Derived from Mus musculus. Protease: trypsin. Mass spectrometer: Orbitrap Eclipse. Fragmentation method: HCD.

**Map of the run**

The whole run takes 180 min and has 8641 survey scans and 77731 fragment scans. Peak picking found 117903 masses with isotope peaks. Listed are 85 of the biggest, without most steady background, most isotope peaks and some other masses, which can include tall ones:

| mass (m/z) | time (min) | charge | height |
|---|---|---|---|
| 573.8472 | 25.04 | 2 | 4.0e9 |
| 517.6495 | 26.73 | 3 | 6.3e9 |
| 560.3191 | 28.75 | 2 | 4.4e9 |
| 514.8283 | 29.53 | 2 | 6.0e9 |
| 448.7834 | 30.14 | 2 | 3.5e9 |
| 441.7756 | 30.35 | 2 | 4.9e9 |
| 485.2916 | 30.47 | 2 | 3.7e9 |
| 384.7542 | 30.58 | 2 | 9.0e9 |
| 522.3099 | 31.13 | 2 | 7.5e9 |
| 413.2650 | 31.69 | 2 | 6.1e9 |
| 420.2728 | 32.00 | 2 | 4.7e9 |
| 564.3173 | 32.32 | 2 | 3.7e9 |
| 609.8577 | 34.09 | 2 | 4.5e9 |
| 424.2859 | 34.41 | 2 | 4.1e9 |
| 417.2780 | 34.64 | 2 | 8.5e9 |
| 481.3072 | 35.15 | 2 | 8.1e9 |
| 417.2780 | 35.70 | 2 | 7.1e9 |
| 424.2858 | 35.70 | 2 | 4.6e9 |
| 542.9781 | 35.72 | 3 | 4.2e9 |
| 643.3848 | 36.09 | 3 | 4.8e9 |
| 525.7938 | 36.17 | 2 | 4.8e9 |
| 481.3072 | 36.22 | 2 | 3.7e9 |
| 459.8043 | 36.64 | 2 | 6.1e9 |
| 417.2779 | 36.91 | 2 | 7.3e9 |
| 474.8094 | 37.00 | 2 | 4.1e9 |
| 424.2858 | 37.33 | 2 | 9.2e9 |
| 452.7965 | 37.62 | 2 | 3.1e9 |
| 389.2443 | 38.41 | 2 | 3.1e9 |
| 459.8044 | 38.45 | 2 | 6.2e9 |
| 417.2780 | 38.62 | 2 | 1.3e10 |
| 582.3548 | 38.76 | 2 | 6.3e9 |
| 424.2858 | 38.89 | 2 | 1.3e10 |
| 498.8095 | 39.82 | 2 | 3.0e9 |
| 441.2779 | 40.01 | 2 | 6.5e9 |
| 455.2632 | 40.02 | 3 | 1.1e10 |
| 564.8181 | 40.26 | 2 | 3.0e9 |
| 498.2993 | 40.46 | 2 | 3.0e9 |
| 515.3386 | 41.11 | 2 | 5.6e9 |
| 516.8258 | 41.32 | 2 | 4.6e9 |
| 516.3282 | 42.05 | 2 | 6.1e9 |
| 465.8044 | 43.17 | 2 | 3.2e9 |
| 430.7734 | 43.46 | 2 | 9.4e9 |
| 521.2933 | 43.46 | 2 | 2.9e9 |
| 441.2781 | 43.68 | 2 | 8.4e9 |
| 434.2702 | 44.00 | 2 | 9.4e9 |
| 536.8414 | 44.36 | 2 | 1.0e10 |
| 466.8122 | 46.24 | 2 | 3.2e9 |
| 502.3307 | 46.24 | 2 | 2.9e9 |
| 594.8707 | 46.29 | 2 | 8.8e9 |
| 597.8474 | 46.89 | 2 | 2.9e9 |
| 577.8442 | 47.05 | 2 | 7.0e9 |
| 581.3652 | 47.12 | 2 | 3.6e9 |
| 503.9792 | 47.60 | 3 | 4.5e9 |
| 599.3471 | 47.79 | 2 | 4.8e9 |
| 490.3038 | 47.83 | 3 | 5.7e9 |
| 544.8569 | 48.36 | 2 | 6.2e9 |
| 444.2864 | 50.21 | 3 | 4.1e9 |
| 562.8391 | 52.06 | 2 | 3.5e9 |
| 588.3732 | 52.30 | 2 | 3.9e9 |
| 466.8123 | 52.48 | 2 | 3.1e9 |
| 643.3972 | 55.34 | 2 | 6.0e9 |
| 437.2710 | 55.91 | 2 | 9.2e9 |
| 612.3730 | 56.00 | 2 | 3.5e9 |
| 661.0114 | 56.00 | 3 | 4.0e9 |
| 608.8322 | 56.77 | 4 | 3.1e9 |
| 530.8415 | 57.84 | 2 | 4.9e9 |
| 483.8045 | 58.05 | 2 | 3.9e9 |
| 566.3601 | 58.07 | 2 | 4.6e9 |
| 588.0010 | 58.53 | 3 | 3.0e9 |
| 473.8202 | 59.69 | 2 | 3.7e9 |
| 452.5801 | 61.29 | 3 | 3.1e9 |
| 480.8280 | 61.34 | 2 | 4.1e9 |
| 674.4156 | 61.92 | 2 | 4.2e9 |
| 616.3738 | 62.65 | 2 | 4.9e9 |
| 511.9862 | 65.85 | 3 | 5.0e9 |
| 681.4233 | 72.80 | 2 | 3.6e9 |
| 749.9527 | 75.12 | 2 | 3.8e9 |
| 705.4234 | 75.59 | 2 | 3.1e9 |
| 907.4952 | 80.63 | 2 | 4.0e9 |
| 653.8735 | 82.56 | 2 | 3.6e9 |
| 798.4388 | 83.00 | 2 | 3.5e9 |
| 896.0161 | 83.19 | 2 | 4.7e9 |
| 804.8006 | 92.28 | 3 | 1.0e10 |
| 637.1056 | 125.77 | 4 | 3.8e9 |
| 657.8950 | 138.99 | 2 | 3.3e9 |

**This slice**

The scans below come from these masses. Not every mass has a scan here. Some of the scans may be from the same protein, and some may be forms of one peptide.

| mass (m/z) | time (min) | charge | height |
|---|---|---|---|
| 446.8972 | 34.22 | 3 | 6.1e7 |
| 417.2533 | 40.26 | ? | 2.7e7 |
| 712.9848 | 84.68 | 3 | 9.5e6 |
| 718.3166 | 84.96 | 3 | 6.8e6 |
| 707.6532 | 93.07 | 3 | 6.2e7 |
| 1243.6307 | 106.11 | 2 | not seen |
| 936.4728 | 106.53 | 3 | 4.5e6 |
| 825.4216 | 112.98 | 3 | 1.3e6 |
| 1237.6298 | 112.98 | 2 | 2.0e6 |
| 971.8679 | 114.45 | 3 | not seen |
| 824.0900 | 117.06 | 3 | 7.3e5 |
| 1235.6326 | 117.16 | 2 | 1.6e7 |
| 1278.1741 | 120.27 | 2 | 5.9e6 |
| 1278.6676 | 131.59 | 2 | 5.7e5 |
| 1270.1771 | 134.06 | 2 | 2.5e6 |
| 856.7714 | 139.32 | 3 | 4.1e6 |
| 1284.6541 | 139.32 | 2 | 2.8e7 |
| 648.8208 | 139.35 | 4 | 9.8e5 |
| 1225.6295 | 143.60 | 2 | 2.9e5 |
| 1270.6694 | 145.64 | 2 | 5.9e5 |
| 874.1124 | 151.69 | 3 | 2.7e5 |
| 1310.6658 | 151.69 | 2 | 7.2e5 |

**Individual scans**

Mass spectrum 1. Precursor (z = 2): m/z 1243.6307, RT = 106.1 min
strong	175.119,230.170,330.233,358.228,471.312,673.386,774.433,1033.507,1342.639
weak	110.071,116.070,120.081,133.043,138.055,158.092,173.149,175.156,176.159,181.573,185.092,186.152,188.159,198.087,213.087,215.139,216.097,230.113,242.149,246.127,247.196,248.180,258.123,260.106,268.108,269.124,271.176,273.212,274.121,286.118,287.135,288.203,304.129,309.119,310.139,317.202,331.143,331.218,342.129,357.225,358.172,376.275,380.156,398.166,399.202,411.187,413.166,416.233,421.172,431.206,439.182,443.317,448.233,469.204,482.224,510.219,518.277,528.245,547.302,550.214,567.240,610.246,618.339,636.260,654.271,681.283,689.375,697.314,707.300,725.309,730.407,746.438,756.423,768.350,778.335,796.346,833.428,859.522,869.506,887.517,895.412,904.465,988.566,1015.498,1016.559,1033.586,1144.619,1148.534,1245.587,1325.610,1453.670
Rank 1: [TMT6plex]-QIW[Oxidation]TLEQPPDEAGSAAVC[Carbamidomethyl]LR, 90%
Source protein: Fascin (Fscn1, Q61553)
Fragment ions: 175.119 (y1), 288.203 (y2), 448.233 (y3), 547.302 (y4), 618.339 (y5), 689.375 (y6), 833.428 (y8), 904.465 (y9), 1033.507 (y10), 1148.534 (y11), 1245.587 (y12), 1342.639 (y13), 358.228 (b1), 471.312 (b2), 673.386 (b3), 774.433 (b4), 887.517 (b5), 1016.559 (b6), 1144.619 (b7), 158.092 (y1-NH3), 271.176 (y2-NH3), 431.206 (y3-NH3), 1015.498 (y10-H2O), 1325.610 (y13-NH3), 1453.670 (y14-NH3), 756.423 (b4-H2O), 869.506 (b5-H2O), 330.233 (a1), 443.317 (a2), 746.438 (a4), 859.522 (a5), 988.566 (a6), 185.092 (int PD-CO), 198.087 (int AGS-H2O), 213.087 (int PD), 215.139 (int TL), 216.097 (int AGS), 230.113 (int SAA), 242.149 (int AAV), 246.127 (int C[Carbamidomethyl]L-CO), 260.106 (int VC[Carbamidomethyl]), 274.121 (int C[Carbamidomethyl]L), 286.118 (int W[Oxidation]T-H2O), 287.135 (int AGSA), 304.129 (int W[Oxidation]T), 310.139 (int PPD), 331.143 (int AVC[Carbamidomethyl]), 342.129 (int PDE), 413.166 (int PDEA), 439.182 (int PPDE), 510.219 (int PPDEA), 567.240 (int PPDEAG), 133.043 (Imm-C(cam)), 230.170 (cleaved tag)

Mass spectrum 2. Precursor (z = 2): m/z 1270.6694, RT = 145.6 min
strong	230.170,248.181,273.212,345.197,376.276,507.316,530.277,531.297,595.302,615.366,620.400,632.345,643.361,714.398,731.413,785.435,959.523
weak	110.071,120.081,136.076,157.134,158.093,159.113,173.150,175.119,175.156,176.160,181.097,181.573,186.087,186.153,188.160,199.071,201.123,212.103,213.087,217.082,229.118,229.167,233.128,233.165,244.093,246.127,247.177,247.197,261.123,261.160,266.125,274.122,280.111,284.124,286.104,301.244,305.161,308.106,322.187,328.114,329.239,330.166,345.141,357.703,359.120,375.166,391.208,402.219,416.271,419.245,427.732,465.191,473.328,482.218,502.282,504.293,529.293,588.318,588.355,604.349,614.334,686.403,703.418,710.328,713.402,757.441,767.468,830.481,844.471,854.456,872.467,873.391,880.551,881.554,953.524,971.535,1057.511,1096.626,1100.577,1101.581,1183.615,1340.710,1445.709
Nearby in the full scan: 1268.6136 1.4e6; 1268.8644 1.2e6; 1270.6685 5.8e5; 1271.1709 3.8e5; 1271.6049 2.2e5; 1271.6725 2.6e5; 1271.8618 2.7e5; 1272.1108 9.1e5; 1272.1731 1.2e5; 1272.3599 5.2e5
Rank 1: [TMT6plex]-N[Deamidated]GQLAASVETAGDSELFLMK[TMT6plex], 99%
Source protein: Fascin (Fscn1, Q61553)
Fragment ions: 376.276 (y1), 507.316 (y2), 620.400 (y3), 767.468 (y4), 880.551 (y5), 1096.626 (y7), 345.197 (b1), 402.219 (b2), 530.277 (b3), 643.361 (b4), 714.398 (b5), 785.435 (b6), 872.467 (b7), 971.535 (b8), 1100.577 (b9), 854.456 (b7-H2O), 953.524 (b8-H2O), 1183.615 (b10-H2O), 502.282 (a3), 615.366 (a4), 686.403 (a5), 757.441 (a6), 844.471 (a7), 244.093 (int AGD), 330.166 (int VET), 345.141 (int TAGD), 120.081 (Imm-F), 230.170 (cleaved tag), 881.554 (y5+i), 1101.581 (b9+i)

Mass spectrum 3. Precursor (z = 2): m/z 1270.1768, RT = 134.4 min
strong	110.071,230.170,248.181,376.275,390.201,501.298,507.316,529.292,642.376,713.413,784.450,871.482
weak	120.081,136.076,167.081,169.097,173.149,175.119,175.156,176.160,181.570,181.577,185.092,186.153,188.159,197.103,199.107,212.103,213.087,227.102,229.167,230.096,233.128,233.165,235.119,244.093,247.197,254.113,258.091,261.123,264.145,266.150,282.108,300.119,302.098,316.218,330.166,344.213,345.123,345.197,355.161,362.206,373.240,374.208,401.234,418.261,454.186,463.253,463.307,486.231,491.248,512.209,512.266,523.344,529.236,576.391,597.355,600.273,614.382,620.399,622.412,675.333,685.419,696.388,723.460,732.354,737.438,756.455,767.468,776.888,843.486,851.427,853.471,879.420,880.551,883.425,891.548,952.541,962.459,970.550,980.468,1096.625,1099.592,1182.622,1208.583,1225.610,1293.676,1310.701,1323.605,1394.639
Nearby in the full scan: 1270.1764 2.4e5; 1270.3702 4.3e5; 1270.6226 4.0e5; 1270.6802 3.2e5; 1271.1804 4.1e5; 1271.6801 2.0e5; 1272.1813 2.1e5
Against scan 2, this peptide measures about 0.99 Da lighter. Recurring here: that scan's y1, y2, y3, y4, y5 and y7. Shifted by that mass: scan 2's b1 to 344.213, b2 to 401.234, b3 to 529.292, b4 to 642.376, b5 to 713.413.
Rank 1: [TMT6plex]-NGQLAASVETAGDSELFLMK[TMT6plex], 99%
Source protein: Fascin (Fscn1, Q61553)
Fragment ions: 376.275 (y1), 507.316 (y2), 620.399 (y3), 767.468 (y4), 880.551 (y5), 1096.625 (y7), 344.213 (b1), 401.234 (b2), 529.292 (b3), 642.376 (b4), 713.413 (b5), 784.450 (b6), 871.482 (b7), 970.550 (b8), 1099.592 (b9), 776.888 (y12-NH3^2), 512.266 (b3-NH3), 696.388 (b5-NH3), 853.471 (b7-H2O), 952.541 (b8-H2O), 1182.622 (b10-H2O), 316.218 (a1), 373.240 (a2), 501.298 (a3), 614.382 (a4), 685.419 (a5), 756.455 (a6), 843.486 (a7), 244.093 (int AGD), 330.166 (int VET), 390.201 (int ELF), 120.081 (Imm-F), 230.170 (cleaved tag)

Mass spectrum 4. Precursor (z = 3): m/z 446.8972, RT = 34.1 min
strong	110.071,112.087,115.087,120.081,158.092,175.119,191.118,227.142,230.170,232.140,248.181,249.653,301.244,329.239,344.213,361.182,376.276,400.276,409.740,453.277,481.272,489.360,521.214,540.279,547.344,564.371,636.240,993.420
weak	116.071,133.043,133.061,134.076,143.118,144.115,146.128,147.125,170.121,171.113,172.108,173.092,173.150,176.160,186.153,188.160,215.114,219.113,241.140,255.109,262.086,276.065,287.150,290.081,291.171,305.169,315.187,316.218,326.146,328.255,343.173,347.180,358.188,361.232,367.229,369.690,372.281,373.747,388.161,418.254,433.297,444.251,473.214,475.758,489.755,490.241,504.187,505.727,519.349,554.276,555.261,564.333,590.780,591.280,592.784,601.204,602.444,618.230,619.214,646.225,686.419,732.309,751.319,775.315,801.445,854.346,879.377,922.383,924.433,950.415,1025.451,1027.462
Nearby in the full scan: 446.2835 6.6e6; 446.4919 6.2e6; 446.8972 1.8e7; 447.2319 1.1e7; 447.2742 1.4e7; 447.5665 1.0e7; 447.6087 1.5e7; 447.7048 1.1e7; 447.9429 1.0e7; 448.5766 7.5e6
Rank 1: [TMT6plex]-VAFRDC[Carbamidomethyl]EGR, 99%
Source protein: Fascin (Fscn1, Q61553)
Fragment ions: 175.119 (y1), 232.140 (y2), 361.182 (y3), 521.214 (y4), 636.240 (y5), 505.727 (y8^2), 329.239 (b1), 400.276 (b2), 547.344 (b3), 409.740 (b5^2), 489.755 (b6^2), 554.276 (b7^2), 158.092 (y1-NH3), 215.114 (y2-NH3), 343.173 (y3-H2O), 504.187 (y4-NH3), 618.230 (y5-H2O), 619.214 (y5-NH3), 775.315 (y6-NH3), 388.161 (y6-NH3^2), 922.383 (y7-NH3), 993.420 (y8-NH3), 686.419 (b4-NH3), 801.445 (b5-NH3), 301.244 (a1), 372.281 (a2), 519.349 (a3), 191.118 (int AF-CO), 219.113 (int AF), 262.086 (int C[Carbamidomethyl]E-CO), 276.065 (int DC[Carbamidomethyl]), 290.081 (int C[Carbamidomethyl]E), 490.241 (int AFRD), 112.087 (Imm-R-NH3), 120.081 (Imm-F), 133.043 (Imm-C(cam)), 230.170 (cleaved tag)

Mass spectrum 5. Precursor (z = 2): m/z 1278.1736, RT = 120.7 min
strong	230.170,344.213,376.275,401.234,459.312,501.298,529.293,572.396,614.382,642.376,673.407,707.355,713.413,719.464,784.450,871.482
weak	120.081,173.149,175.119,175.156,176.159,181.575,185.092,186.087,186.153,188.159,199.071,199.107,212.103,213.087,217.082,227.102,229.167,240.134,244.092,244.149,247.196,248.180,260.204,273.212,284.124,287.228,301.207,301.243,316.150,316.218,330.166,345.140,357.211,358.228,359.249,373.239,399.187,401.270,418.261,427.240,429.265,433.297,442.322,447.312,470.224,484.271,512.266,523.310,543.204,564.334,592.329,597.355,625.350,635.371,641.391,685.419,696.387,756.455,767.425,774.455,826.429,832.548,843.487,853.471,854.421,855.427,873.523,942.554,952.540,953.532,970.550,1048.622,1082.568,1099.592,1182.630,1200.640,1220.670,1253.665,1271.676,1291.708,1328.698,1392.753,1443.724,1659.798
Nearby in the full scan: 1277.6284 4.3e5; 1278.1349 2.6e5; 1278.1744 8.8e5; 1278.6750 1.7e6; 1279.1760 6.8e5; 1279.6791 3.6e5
Compared with scan 3, this peptide measures about 15.99 Da heavier. Recurring here: scan 3's b3, b4, b5, b6, b7, b8, b9 and y1. Shifted by that mass: that scan's y2 to 523.310.
Rank 1: [TMT6plex]-NGQLAASVETAGDSELFLM[Oxidation]K[TMT6plex], 99%
Source protein: Fascin (Fscn1, Q61553)
Fragment ions: 376.275 (y1), 523.310 (y2), 344.213 (b1), 401.234 (b2), 529.293 (b3), 642.376 (b4), 713.413 (b5), 784.450 (b6), 871.482 (b7), 970.550 (b8), 1099.592 (b9), 1200.640 (b10), 1271.676 (b11), 1328.698 (b12), 1443.724 (b13), 1659.798 (b15), 359.249 (y1-NH3), 459.312 (y2-CH4SO), 572.396 (y3-CH4SO), 719.464 (y4-CH4SO), 832.548 (y5-CH4SO), 1048.622 (y7-CH4SO), 1220.670 (y9-CH4SO), 1291.708 (y10-CH4SO), 1392.753 (y11-CH4SO), 512.266 (b3-NH3), 625.350 (b4-NH3), 696.387 (b5-NH3), 767.425 (b6-NH3), 853.471 (b7-H2O), 952.540 (b8-H2O), 953.532 (b8-NH3), 1082.568 (b9-NH3), 1182.630 (b10-H2O), 1253.665 (b11-H2O), 316.218 (a1), 373.239 (a2), 501.298 (a3), 614.382 (a4), 685.419 (a5), 756.455 (a6), 843.487 (a7), 942.554 (a8), 186.087 (int GQ), 199.071 (int SE-H2O), 217.082 (int SE), 244.092 (int AGD), 316.150 (int SVE), 330.166 (int VET), 345.140 (int TAGD), 120.081 (Imm-F), 230.170 (cleaved tag)

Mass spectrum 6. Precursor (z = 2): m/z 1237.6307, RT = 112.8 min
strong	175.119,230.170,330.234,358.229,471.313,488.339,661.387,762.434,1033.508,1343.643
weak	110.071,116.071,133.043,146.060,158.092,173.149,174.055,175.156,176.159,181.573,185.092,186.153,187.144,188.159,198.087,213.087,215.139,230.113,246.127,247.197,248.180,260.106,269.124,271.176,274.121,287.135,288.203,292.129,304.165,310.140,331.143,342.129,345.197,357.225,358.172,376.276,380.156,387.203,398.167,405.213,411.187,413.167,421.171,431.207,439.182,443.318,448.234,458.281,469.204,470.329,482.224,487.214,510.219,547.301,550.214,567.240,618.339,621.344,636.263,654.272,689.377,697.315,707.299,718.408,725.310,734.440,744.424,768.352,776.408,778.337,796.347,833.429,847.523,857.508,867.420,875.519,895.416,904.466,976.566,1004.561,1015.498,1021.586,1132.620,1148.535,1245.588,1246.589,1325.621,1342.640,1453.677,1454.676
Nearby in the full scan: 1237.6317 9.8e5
Against scan 1, the neutral mass is about 12.00 Da lighter. Recurring here: that scan's y5, y6, y8, y9, y10, y11, y12 and y13. Shifted by that mass: that scan's b3 to 661.387, b4 to 762.434, b5 to 875.519, b6 to 1004.561, b7 to 1132.620.
Rank 1: [TMT6plex]-QIW[Trp->Kynurenin]TLEQPPDEAGSAAVC[Carbamidomethyl]LR, 90%
Source protein: Fascin (Fscn1, Q61553)
Fragment ions: 175.119 (y1), 288.203 (y2), 448.234 (y3), 547.301 (y4), 618.339 (y5), 689.377 (y6), 776.408 (y7), 833.429 (y8), 904.466 (y9), 1033.508 (y10), 1148.535 (y11), 1245.588 (y12), 1342.640 (y13), 358.229 (b1), 471.313 (b2), 661.387 (b3), 762.434 (b4), 875.519 (b5), 1004.561 (b6), 1132.620 (b7), 158.092 (y1-NH3), 271.176 (y2-NH3), 431.207 (y3-NH3), 1015.498 (y10-H2O), 1325.621 (y13-NH3), 1453.677 (y14-NH3), 744.424 (b4-H2O), 857.508 (b5-H2O), 330.234 (a1), 443.318 (a2), 734.440 (a4), 847.523 (a5), 976.566 (a6), 185.092 (int PD-CO), 187.144 (int TL-CO), 213.087 (int PD), 215.139 (int TL), 230.113 (int SAA), 246.127 (int C[Carbamidomethyl]L-CO), 260.106 (int VC[Carbamidomethyl]), 274.121 (int C[Carbamidomethyl]L), 287.135 (int AGSA), 292.129 (int W[Trp->Kynurenin]T), 304.165 (int IW[Trp->Kynurenin]), 310.140 (int PPD), 331.143 (int AVC[Carbamidomethyl]), 342.129 (int PDE), 387.203 (int IW[Trp->Kynurenin]T-H2O), 405.213 (int IW[Trp->Kynurenin]T), 413.167 (int PDEA), 439.182 (int PPDE), 510.219 (int PPDEA), 567.240 (int PPDEAG), 133.043 (Imm-C(cam)), 230.170 (cleaved tag), 1246.589 (y12+i), 1343.643 (y13+i), 1454.676 (y14-NH3+i)

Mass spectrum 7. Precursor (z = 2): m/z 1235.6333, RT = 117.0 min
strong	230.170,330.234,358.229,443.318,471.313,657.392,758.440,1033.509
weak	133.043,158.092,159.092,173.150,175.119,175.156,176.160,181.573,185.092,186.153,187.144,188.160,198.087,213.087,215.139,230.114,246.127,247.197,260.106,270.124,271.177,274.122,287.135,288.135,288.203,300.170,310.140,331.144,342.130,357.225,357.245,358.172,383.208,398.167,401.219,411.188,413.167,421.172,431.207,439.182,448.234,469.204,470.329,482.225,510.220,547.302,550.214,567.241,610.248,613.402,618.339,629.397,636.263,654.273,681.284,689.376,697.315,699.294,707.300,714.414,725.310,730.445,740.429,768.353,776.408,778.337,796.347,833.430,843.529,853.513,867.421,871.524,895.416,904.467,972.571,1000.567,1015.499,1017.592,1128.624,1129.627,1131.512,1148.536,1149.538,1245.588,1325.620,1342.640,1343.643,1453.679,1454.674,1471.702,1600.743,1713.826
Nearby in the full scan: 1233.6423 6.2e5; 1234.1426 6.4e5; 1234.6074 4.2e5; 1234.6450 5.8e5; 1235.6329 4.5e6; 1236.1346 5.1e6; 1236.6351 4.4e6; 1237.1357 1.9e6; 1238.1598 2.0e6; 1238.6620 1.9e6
Compared with scan 6, the neutral mass is about 3.99 Da lighter. Recurring here: that scan's y6, y7, y8, y9, y10, y11, y12 and y13. Moved by the same mass: that scan's b3 to 657.392, b4 to 758.440, b5 to 871.524, b6 to 1000.567, b7 to 1128.624.
Rank 1: [TMT6plex]-QIWTLEQPPDEAGSAAVC[Carbamidomethyl]LR, 99%
Source protein: Fascin (Fscn1, Q61553)
Fragment ions: 175.119 (y1), 288.203 (y2), 448.234 (y3), 547.302 (y4), 618.339 (y5), 689.376 (y6), 776.408 (y7), 833.430 (y8), 904.467 (y9), 1033.509 (y10), 1148.536 (y11), 1245.588 (y12), 1342.640 (y13), 358.229 (b1), 471.313 (b2), 657.392 (b3), 758.440 (b4), 871.524 (b5), 1000.567 (b6), 1128.624 (b7), 158.092 (y1-NH3), 271.177 (y2-NH3), 431.207 (y3-NH3), 1015.499 (y10-H2O), 1131.512 (y11-NH3), 1325.620 (y13-NH3), 1453.679 (y14-NH3), 740.429 (b4-H2O), 853.513 (b5-H2O), 330.234 (a1), 443.318 (a2), 629.397 (a3), 730.445 (a4), 843.529 (a5), 972.571 (a6), 185.092 (int PD-CO), 187.144 (int TL-CO), 213.087 (int PD), 215.139 (int TL), 230.114 (int SAA), 246.127 (int C[Carbamidomethyl]L-CO), 260.106 (int VC[Carbamidomethyl]), 270.124 (int WT-H2O), 274.122 (int C[Carbamidomethyl]L), 287.135 (int AGSA), 288.135 (int WT), 300.170 (int IW), 310.140 (int PPD), 331.144 (int AVC[Carbamidomethyl]), 342.130 (int PDE), 383.208 (int IWT-H2O), 401.219 (int IWT), 413.167 (int PDEA), 439.182 (int PPDE), 510.220 (int PPDEA), 567.241 (int PPDEAG), 133.043 (Imm-C(cam)), 159.092 (Imm-W), 230.170 (cleaved tag), 1129.627 (b7+i), 1149.538 (y11+i), 1343.643 (y13+i), 1454.674 (y14-NH3+i)

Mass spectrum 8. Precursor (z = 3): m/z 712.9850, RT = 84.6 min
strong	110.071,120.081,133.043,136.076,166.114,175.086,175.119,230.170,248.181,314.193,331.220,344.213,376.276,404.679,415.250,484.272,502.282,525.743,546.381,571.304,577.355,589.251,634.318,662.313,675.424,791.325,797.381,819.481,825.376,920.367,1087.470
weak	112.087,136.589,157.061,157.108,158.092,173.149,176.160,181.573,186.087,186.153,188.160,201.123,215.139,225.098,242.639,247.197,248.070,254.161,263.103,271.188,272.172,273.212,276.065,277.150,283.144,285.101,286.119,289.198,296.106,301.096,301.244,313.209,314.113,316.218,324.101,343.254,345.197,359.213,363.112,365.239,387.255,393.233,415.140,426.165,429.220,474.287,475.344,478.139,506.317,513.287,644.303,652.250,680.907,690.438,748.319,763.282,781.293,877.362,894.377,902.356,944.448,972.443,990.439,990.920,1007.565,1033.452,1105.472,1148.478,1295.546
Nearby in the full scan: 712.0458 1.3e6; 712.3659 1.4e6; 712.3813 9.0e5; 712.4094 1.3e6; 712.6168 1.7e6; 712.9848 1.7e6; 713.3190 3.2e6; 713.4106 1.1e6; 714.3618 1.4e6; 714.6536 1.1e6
Rank 1: [TMT6plex]-NASC[Carbamidomethyl]YFDIEW[Oxidation]C[Carbamidomethyl]DRR, 75%
Source protein: Fascin (Fscn1, Q61553), if the peptide is right
Fragment ions: 175.119 (y1), 331.220 (y2), 166.114 (y2^2), 404.679 (y5^2), 525.743 (y7^2), 344.213 (b1), 415.250 (b2), 502.282 (b3), 662.313 (b4), 825.376 (b5), 972.443 (b6), 1087.470 (b7), 157.108 (y1-H2O), 158.092 (y1-NH3), 313.209 (y2-H2O), 314.193 (y2-NH3), 429.220 (y3-NH3), 589.251 (y4-NH3), 791.325 (y5-NH3), 920.367 (y6-NH3), 1033.452 (y7-NH3), 1148.478 (y8-NH3), 1295.546 (y9-NH3), 484.272 (b3-H2O), 644.303 (b4-H2O), 316.218 (a1), 387.255 (a2), 474.287 (a3), 634.318 (a4), 797.381 (a5), 944.448 (a6), 248.070 (int SC[Carbamidomethyl]), 263.103 (int FD), 276.065 (int C[Carbamidomethyl]D), 296.106 (int C[Carbamidomethyl]Y-CO), 324.101 (int C[Carbamidomethyl]Y), 363.112 (int W[Oxidation]C[Carbamidomethyl]), 426.165 (int YFD), 478.139 (int W[Oxidation]C[Carbamidomethyl]D), 112.087 (Imm-R-NH3), 120.081 (Imm-F), 133.043 (Imm-C(cam)), 136.076 (Imm-Y), 230.170 (cleaved tag)

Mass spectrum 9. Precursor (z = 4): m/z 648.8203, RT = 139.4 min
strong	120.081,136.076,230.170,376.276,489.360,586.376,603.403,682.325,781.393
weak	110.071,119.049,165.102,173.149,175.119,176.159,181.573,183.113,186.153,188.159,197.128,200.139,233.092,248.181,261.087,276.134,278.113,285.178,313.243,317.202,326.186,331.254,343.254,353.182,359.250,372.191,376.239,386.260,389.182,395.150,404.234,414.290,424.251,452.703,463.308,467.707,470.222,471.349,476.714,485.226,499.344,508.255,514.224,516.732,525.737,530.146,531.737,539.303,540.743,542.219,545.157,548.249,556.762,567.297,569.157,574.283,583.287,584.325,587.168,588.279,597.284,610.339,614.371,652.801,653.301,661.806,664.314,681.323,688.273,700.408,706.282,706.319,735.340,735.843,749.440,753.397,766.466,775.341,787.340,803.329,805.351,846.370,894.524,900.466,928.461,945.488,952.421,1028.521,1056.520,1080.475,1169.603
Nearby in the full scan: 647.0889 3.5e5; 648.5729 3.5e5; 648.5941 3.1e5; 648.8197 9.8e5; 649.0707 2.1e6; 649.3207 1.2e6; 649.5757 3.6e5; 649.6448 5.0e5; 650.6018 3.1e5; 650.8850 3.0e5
Rank 1: unknown

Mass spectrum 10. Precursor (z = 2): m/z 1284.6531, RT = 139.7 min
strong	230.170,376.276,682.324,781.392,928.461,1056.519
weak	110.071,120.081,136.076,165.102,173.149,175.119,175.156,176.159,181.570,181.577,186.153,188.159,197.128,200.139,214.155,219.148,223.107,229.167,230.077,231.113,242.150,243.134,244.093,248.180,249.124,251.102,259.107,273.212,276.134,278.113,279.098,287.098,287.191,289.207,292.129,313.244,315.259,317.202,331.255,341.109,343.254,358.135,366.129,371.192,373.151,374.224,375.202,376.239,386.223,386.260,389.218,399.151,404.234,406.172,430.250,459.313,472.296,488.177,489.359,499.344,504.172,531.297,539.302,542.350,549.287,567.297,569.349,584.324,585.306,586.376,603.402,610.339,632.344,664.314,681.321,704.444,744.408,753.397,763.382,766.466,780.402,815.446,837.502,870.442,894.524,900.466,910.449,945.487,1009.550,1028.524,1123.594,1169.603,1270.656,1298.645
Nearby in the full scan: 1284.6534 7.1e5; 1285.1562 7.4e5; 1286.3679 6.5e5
Rank 1: [TMT6plex]-SSYDVFQLEFNDGAYNIK[TMT6plex], 99%
Source protein: Fascin (Fscn1, Q61553)
Fragment ions: 376.276 (y1), 489.359 (y2), 603.402 (y3), 766.466 (y4), 837.502 (y5), 894.524 (y6), 1009.550 (y7), 1123.594 (y8), 1270.656 (y9), 317.202 (b1), 404.234 (b2), 567.297 (b3), 682.324 (b4), 781.392 (b5), 928.461 (b6), 1056.519 (b7), 1169.603 (b8), 1298.645 (b9), 586.376 (y3-NH3), 386.223 (b2-H2O), 549.287 (b3-H2O), 664.314 (b4-H2O), 763.382 (b5-H2O), 910.449 (b6-H2O), 289.207 (a1), 376.239 (a2), 539.302 (a3), 753.397 (a5), 900.466 (a6), 1028.524 (a7), 214.155 (int QL-CO), 223.107 (int SY-CO), 230.077 (int ND), 242.150 (int QL), 243.134 (int LE), 244.093 (int DGA), 251.102 (int SY), 276.134 (int FQ), 278.113 (int YN), 279.098 (int YD), 287.098 (int NDG), 292.129 (int GAY), 358.135 (int NDGA), 366.129 (int SYD), 371.192 (int QLE), 375.202 (int VFQ), 389.218 (int FQL), 406.172 (int GAYN), 120.081 (Imm-F), 136.076 (Imm-Y), 230.170 (cleaved tag)

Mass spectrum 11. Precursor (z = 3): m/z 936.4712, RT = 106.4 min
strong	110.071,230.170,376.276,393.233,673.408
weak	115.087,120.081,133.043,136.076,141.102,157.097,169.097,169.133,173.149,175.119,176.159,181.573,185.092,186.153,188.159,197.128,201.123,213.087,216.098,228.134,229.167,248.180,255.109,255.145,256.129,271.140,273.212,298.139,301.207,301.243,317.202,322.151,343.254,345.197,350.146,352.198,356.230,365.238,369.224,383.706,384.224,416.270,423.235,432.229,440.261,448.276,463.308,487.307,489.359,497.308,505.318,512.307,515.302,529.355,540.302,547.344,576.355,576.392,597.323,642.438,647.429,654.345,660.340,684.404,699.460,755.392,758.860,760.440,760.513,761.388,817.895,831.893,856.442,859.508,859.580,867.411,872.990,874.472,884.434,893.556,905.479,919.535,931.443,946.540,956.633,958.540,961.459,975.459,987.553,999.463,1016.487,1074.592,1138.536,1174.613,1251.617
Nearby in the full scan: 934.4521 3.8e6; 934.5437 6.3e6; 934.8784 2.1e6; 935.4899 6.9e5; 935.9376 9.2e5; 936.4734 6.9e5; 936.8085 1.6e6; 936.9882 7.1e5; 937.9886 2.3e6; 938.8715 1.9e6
Rank 1: [TMT6plex]-YFGGTEDRLSC[Carbamidomethyl]FAQSVSPAEK[TMT6plex], 99%
Source protein: Fascin (Fscn1, Q61553)
Fragment ions: 376.276 (y1), 505.318 (y2), 576.355 (y3), 673.408 (y4), 760.440 (y5), 859.508 (y6), 946.540 (y7), 1074.592 (y8), 393.233 (b1), 540.302 (b2), 597.323 (b3), 654.345 (b4), 755.392 (b5), 884.434 (b6), 999.463 (b7), 831.893 (b12^2), 867.411 (b13^2), 931.443 (b14^2), 487.307 (y2-H2O), 761.388 (y12-H2O^2), 1138.536 (b8-NH3), 1251.617 (b9-NH3), 365.238 (a1), 512.307 (a2), 856.442 (a6), 216.098 (int GGT), 256.129 (int SPA), 298.139 (int PAE), 120.081 (Imm-F), 133.043 (Imm-C(cam)), 136.076 (Imm-Y), 230.170 (cleaved tag)

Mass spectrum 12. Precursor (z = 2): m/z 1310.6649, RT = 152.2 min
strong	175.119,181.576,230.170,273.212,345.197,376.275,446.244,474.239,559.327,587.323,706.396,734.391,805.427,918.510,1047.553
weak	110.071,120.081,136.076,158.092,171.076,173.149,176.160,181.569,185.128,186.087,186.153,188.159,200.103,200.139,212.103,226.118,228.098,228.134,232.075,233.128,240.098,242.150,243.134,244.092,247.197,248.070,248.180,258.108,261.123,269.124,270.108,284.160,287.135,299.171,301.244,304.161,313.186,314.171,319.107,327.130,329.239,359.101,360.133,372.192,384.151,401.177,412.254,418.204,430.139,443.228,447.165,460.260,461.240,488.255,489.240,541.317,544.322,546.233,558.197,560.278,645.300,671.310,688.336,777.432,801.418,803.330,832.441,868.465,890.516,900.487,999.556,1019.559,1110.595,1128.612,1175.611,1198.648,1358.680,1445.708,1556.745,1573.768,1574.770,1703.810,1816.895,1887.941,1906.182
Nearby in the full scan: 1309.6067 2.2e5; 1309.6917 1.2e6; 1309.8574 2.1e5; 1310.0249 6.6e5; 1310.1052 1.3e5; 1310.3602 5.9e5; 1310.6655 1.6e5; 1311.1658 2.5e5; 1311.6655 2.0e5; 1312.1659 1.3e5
Rank 1: [TMT6plex]-DELFALEQSC[Carbamidomethyl]AQVVLQAANER, 99%
Source protein: Fascin (Fscn1, Q61553)
Fragment ions: 175.119 (y1), 304.161 (y2), 418.204 (y3), 489.240 (y4), 560.278 (y5), 688.336 (y6), 801.418 (y7), 900.487 (y8), 999.556 (y9), 1198.648 (y11), 1358.680 (y12), 1445.708 (y13), 1573.768 (y14), 345.197 (b1), 474.239 (b2), 587.323 (b3), 734.391 (b4), 805.427 (b5), 918.510 (b6), 1047.553 (b7), 1175.611 (b8), 158.092 (y1-NH3), 287.135 (y2-NH3), 401.177 (y3-NH3), 671.310 (y6-NH3), 1110.595 (y10-NH3), 1556.745 (y14-NH3), 1703.810 (b13-NH3), 446.244 (a2), 559.327 (a3), 706.396 (a4), 777.432 (a5), 890.516 (a6), 1019.559 (a7), 185.128 (int AL), 186.087 (int AN), 200.103 (int AQ), 200.139 (int QV-CO), 228.134 (int QV), 232.075 (int C[Carbamidomethyl]A), 240.098 (int EQ-H2O), 242.150 (int LQ), 243.134 (int EL), 244.092 (int NE), 248.070 (int SC[Carbamidomethyl]), 258.108 (int EQ), 299.171 (int AQV), 313.186 (int LQA), 314.171 (int ALE), 319.107 (int SC[Carbamidomethyl]A), 360.133 (int C[Carbamidomethyl]AQ), 412.254 (int VLQA), 447.165 (int QSC[Carbamidomethyl]A), 461.240 (int ELFA), 120.081 (Imm-F), 230.170 (cleaved tag), 1574.770 (y14+i)

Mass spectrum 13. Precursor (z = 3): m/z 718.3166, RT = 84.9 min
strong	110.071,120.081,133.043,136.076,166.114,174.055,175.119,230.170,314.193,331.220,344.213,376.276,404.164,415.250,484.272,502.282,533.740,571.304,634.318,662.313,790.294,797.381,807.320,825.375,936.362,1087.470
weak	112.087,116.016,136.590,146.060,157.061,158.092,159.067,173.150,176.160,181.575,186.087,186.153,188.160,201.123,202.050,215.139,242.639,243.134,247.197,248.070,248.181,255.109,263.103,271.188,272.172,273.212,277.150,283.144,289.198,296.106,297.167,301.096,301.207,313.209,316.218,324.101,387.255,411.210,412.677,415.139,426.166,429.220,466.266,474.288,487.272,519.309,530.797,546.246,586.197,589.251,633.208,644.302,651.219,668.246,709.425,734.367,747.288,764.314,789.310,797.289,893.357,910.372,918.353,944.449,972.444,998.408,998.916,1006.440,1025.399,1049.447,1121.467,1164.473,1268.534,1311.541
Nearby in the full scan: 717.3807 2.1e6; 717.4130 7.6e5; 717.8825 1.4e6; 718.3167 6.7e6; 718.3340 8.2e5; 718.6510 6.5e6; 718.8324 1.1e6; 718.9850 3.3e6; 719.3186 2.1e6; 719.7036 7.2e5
Rank 1: [TMT6plex]-NASC[Carbamidomethyl]YFDIEW[Dioxidation]C[Carbamidomethyl]DRR, 90%
Source protein: Fascin (Fscn1, Q61553)
Fragment ions: 175.119 (y1), 331.220 (y2), 166.114 (y2^2), 412.677 (y5^2), 533.740 (y7^2), 344.213 (b1), 415.250 (b2), 502.282 (b3), 662.313 (b4), 825.375 (b5), 972.444 (b6), 1087.470 (b7), 158.092 (y1-NH3), 313.209 (y2-H2O), 314.193 (y2-NH3), 429.220 (y3-NH3), 589.251 (y4-NH3), 807.320 (y5-NH3), 404.164 (y5-NH3^2), 936.362 (y6-NH3), 1049.447 (y7-NH3), 1164.473 (y8-NH3), 1311.541 (y9-NH3), 484.272 (b3-H2O), 644.302 (b4-H2O), 316.218 (a1), 387.255 (a2), 474.288 (a3), 634.318 (a4), 797.381 (a5), 944.449 (a6), 215.139 (int IE-CO), 243.134 (int IE), 248.070 (int SC[Carbamidomethyl]), 263.103 (int FD), 296.106 (int C[Carbamidomethyl]Y-CO), 324.101 (int C[Carbamidomethyl]Y), 426.166 (int YFD), 586.197 (int C[Carbamidomethyl]YFD), 112.087 (Imm-R-NH3), 120.081 (Imm-F), 133.043 (Imm-C(cam)), 136.076 (Imm-Y), 230.170 (cleaved tag)

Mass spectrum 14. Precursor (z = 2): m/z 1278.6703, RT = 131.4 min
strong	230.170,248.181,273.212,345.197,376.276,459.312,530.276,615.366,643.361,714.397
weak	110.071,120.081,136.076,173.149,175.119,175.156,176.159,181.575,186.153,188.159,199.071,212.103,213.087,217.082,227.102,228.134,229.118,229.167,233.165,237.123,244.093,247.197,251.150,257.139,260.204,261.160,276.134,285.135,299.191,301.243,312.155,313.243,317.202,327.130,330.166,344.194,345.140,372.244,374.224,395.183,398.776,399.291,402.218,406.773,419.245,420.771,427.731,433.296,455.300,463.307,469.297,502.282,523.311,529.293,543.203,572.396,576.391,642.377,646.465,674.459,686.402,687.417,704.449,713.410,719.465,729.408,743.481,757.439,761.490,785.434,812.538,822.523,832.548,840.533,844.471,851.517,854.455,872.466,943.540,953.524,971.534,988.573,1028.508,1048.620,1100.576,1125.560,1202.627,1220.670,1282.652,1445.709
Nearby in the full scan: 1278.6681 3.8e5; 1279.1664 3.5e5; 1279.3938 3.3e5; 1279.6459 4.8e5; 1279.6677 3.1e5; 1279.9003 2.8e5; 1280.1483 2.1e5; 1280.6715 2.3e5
Against scan 5, the neutral mass is about 0.99 Da heavier. Recurring here: that scan's y1 and y2. Moved by the same mass: that scan's b1 to 345.197, b2 to 402.218, b3 to 530.276, b4 to 643.361, b5 to 714.397.
Rank 1: [TMT6plex]-N[Deamidated]GQLAASVETAGDSELFLM[Oxidation]K[TMT6plex], 99%
Source protein: Fascin (Fscn1, Q61553)
Fragment ions: 376.276 (y1), 523.311 (y2), 345.197 (b1), 402.218 (b2), 530.276 (b3), 643.361 (b4), 714.397 (b5), 785.434 (b6), 872.466 (b7), 971.534 (b8), 1100.576 (b9), 459.312 (y2-CH4SO), 572.396 (y3-CH4SO), 719.465 (y4-CH4SO), 832.548 (y5-CH4SO), 1048.620 (y7-CH4SO), 1220.670 (y9-CH4SO), 854.455 (b7-H2O), 953.524 (b8-H2O), 317.202 (a1), 374.224 (a2), 502.282 (a3), 615.366 (a4), 686.402 (a5), 757.439 (a6), 844.471 (a7), 943.540 (a8), 244.093 (int AGD), 312.155 (int VET-H2O), 330.166 (int VET), 345.140 (int TAGD), 120.081 (Imm-F), 230.170 (cleaved tag)

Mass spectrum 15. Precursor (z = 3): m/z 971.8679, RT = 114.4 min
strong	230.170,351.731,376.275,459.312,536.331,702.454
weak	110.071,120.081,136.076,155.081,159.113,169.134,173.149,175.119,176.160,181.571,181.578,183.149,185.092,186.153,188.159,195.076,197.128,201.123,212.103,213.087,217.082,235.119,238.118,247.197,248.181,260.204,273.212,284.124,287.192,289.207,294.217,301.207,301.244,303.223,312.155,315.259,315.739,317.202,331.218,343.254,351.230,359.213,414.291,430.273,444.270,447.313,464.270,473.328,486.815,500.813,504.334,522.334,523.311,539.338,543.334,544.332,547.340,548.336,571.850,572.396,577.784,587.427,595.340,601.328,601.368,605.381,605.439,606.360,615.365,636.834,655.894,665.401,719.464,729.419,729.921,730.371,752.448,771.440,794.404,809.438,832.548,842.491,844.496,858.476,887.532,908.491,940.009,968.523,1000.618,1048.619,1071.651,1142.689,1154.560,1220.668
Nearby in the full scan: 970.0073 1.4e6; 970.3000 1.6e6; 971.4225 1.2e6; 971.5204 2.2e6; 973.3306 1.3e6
Relative to scan 14, the neutral mass is about 357.26 Da heavier. Recurring here: that scan's y1 and y2. Moved by the same mass: scan 14's b1 to 702.454 (b2 here), b3 to 887.532 (b4 here), b4 to 1000.618 (b5 here), b5 to 1071.651 (b6 here), b6 to 1142.689 (b7 here).
Rank 1: [TMT6plex]-K[TMT6plex]N[Deamidated]GQLAASVETAGDSELFLM[Oxidation]K[TMT6plex], 99%
Source protein: Fascin (Fscn1, Q61553)
Fragment ions: 376.275 (y1), 523.311 (y2), 587.427 (b1), 294.217 (b1^2), 702.454 (b2), 351.731 (b2^2), 887.532 (b4), 444.270 (b4^2), 1000.618 (b5), 500.813 (b5^2), 1071.651 (b6), 536.331 (b6^2), 1142.689 (b7), 571.850 (b7^2), 615.365 (b8^2), 729.419 (b10^2), 459.312 (y2-CH4SO), 572.396 (y3-CH4SO), 719.464 (y4-CH4SO), 832.548 (y5-CH4SO), 1048.619 (y7-CH4SO), 1220.668 (y9-CH4SO), 606.360 (b8-H2O^2), 655.894 (b9-H2O^2), 120.081 (Imm-F), 230.170 (cleaved tag), 729.921 (b10^2+i)

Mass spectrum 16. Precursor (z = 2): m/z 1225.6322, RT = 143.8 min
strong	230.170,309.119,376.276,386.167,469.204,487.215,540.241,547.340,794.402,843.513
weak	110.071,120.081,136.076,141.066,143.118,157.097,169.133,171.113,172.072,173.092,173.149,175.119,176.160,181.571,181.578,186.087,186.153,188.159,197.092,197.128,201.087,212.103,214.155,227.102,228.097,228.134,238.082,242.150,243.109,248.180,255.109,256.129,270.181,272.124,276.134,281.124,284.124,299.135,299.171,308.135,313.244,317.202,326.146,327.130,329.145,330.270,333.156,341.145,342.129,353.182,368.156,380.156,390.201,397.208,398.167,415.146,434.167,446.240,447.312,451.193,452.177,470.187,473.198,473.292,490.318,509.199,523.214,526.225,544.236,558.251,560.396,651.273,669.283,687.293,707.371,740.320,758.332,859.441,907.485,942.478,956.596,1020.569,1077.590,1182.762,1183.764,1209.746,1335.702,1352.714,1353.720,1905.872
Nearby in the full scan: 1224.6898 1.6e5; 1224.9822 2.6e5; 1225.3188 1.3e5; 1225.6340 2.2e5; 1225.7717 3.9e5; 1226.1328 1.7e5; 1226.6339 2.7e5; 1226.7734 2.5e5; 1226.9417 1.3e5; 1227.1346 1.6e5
Rank 1: [Acetyl]-TANGTAEAVQIQFGLISC[Carbamidomethyl]GNK[TMT6plex], 99%
Source protein: Fascin (Fscn1, Q61553)
Fragment ions: 376.276 (y1), 490.318 (y2), 547.340 (y3), 707.371 (y4), 794.402 (y5), 907.485 (y6), 1020.569 (y7), 1077.590 (y8), 1352.714 (y10), 329.145 (b3), 386.167 (b4), 487.215 (b5), 558.251 (b6), 687.293 (b7), 758.332 (b8), 473.292 (y2-NH3), 1335.702 (y10-NH3), 197.092 (b2-H2O), 368.156 (b4-H2O), 469.204 (b5-H2O), 470.187 (b5-NH3), 540.241 (b6-H2O), 669.283 (b7-H2O), 740.320 (b8-H2O), 243.109 (int ANG), 272.124 (int AEA), 299.171 (int AVQ), 333.156 (int QFG), 446.240 (int IQFG), 120.081 (Imm-F), 230.170 (cleaved tag), 1353.720 (y10+i)

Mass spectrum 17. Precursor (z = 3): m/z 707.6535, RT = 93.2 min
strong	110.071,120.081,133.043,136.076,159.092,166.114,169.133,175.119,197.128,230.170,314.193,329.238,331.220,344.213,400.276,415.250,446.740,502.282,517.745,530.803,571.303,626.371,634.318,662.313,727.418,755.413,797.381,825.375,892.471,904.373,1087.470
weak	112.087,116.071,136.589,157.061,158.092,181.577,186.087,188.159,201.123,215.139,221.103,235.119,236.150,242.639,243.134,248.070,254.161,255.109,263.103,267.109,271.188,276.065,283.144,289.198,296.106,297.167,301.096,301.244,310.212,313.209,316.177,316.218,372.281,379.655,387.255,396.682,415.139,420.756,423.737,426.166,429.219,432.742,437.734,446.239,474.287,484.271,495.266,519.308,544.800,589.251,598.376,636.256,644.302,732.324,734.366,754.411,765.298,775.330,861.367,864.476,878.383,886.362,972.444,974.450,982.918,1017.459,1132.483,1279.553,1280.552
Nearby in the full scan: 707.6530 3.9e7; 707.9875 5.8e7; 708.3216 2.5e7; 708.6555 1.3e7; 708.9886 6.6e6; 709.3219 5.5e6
Against scan 13, the neutral mass is about 31.99 Da lighter. Shared peaks include scan 13's b3, b4, b5, b6, b7, y1, y2 and y2^2. Moved by the same mass, divided by the ion's charge: scan 13's y5^2 to 396.682, y7^2 to 517.745.
Rank 1: [TMT6plex]-NASC[Carbamidomethyl]YFDIEWC[Carbamidomethyl]DRR, 99%
Source protein: Fascin (Fscn1, Q61553)
Fragment ions: 175.119 (y1), 331.220 (y2), 166.114 (y2^2), 396.682 (y5^2), 517.745 (y7^2), 344.213 (b1), 415.250 (b2), 502.282 (b3), 662.313 (b4), 825.375 (b5), 972.444 (b6), 1087.470 (b7), 158.092 (y1-NH3), 313.209 (y2-H2O), 314.193 (y2-NH3), 429.219 (y3-NH3), 589.251 (y4-NH3), 775.330 (y5-NH3), 904.373 (y6-NH3), 1017.459 (y7-NH3), 1132.483 (y8-NH3), 1279.553 (y9-NH3), 484.271 (b3-H2O), 644.302 (b4-H2O), 316.218 (a1), 387.255 (a2), 474.287 (a3), 634.318 (a4), 797.381 (a5), 215.139 (int IE-CO), 243.134 (int IE), 248.070 (int SC[Carbamidomethyl]), 263.103 (int FD), 276.065 (int C[Carbamidomethyl]D), 426.166 (int YFD), 112.087 (Imm-R-NH3), 120.081 (Imm-F), 133.043 (Imm-C(cam)), 136.076 (Imm-Y), 159.092 (Imm-W), 230.170 (cleaved tag), 1280.552 (y9-NH3+i)

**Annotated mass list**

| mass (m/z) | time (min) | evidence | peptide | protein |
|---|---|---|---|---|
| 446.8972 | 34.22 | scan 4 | [TMT6plex]-VAFRDC[Carbamidomethyl]EGR | Fscn1 |
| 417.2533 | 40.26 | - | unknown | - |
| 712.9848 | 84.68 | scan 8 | [TMT6plex]-NASC[Carbamidomethyl]YFDIEW[Oxidation]C[Carbamidomethyl]DRR (uncertain) | Fscn1, if the peptide is right |
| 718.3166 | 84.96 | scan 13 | [TMT6plex]-NASC[Carbamidomethyl]YFDIEW[Dioxidation]C[Carbamidomethyl]DRR | Fscn1 |
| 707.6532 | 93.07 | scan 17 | [TMT6plex]-NASC[Carbamidomethyl]YFDIEWC[Carbamidomethyl]DRR | Fscn1 |
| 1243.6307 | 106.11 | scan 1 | [TMT6plex]-QIW[Oxidation]TLEQPPDEAGSAAVC[Carbamidomethyl]LR | Fscn1 |
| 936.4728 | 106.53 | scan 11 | [TMT6plex]-YFGGTEDRLSC[Carbamidomethyl]FAQSVSPAEK[TMT6plex] | Fscn1 |
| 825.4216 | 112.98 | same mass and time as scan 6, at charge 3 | [TMT6plex]-QIW[Trp->Kynurenin]TLEQPPDEAGSAAVC[Carbamidomethyl]LR | Fscn1 |
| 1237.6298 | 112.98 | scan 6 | [TMT6plex]-QIW[Trp->Kynurenin]TLEQPPDEAGSAAVC[Carbamidomethyl]LR | Fscn1 |
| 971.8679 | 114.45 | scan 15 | [TMT6plex]-K[TMT6plex]N[Deamidated]GQLAASVETAGDSELFLM[Oxidation]K[TMT6plex] | Fscn1 |
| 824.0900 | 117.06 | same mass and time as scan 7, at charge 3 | [TMT6plex]-QIWTLEQPPDEAGSAAVC[Carbamidomethyl]LR | Fscn1 |
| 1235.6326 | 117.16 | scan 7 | [TMT6plex]-QIWTLEQPPDEAGSAAVC[Carbamidomethyl]LR | Fscn1 |
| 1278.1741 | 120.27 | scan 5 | [TMT6plex]-NGQLAASVETAGDSELFLM[Oxidation]K[TMT6plex] | Fscn1 |
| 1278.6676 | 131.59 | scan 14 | [TMT6plex]-N[Deamidated]GQLAASVETAGDSELFLM[Oxidation]K[TMT6plex] | Fscn1 |
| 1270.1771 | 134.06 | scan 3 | [TMT6plex]-NGQLAASVETAGDSELFLMK[TMT6plex] | Fscn1 |
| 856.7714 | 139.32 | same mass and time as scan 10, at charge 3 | [TMT6plex]-SSYDVFQLEFNDGAYNIK[TMT6plex] | Fscn1 |
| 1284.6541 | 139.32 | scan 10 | [TMT6plex]-SSYDVFQLEFNDGAYNIK[TMT6plex] | Fscn1 |
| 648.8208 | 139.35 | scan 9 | unknown | - |
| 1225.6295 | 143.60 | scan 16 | [Acetyl]-TANGTAEAVQIQFGLISC[Carbamidomethyl]GNK[TMT6plex] | Fscn1 |
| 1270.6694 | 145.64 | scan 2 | [TMT6plex]-N[Deamidated]GQLAASVETAGDSELFLMK[TMT6plex] | Fscn1 |
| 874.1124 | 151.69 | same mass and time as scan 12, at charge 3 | [TMT6plex]-DELFALEQSC[Carbamidomethyl]AQVVLQAANER | Fscn1 |
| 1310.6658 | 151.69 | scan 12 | [TMT6plex]-DELFALEQSC[Carbamidomethyl]AQVVLQAANER | Fscn1 |

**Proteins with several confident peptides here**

- Scans 1, 2, 3, 4, 5, 6, 7, 10, 11, 12, 13, 14, 15, 16 and 17: 9 peptides of Fascin (Fscn1, Q61553). These scans cover residues 2-22, 44-63, 111-131, 221-229, 251-271, 331-344, 359-379 and 409-426 of its 493 residues. Scan 8 may belong here too.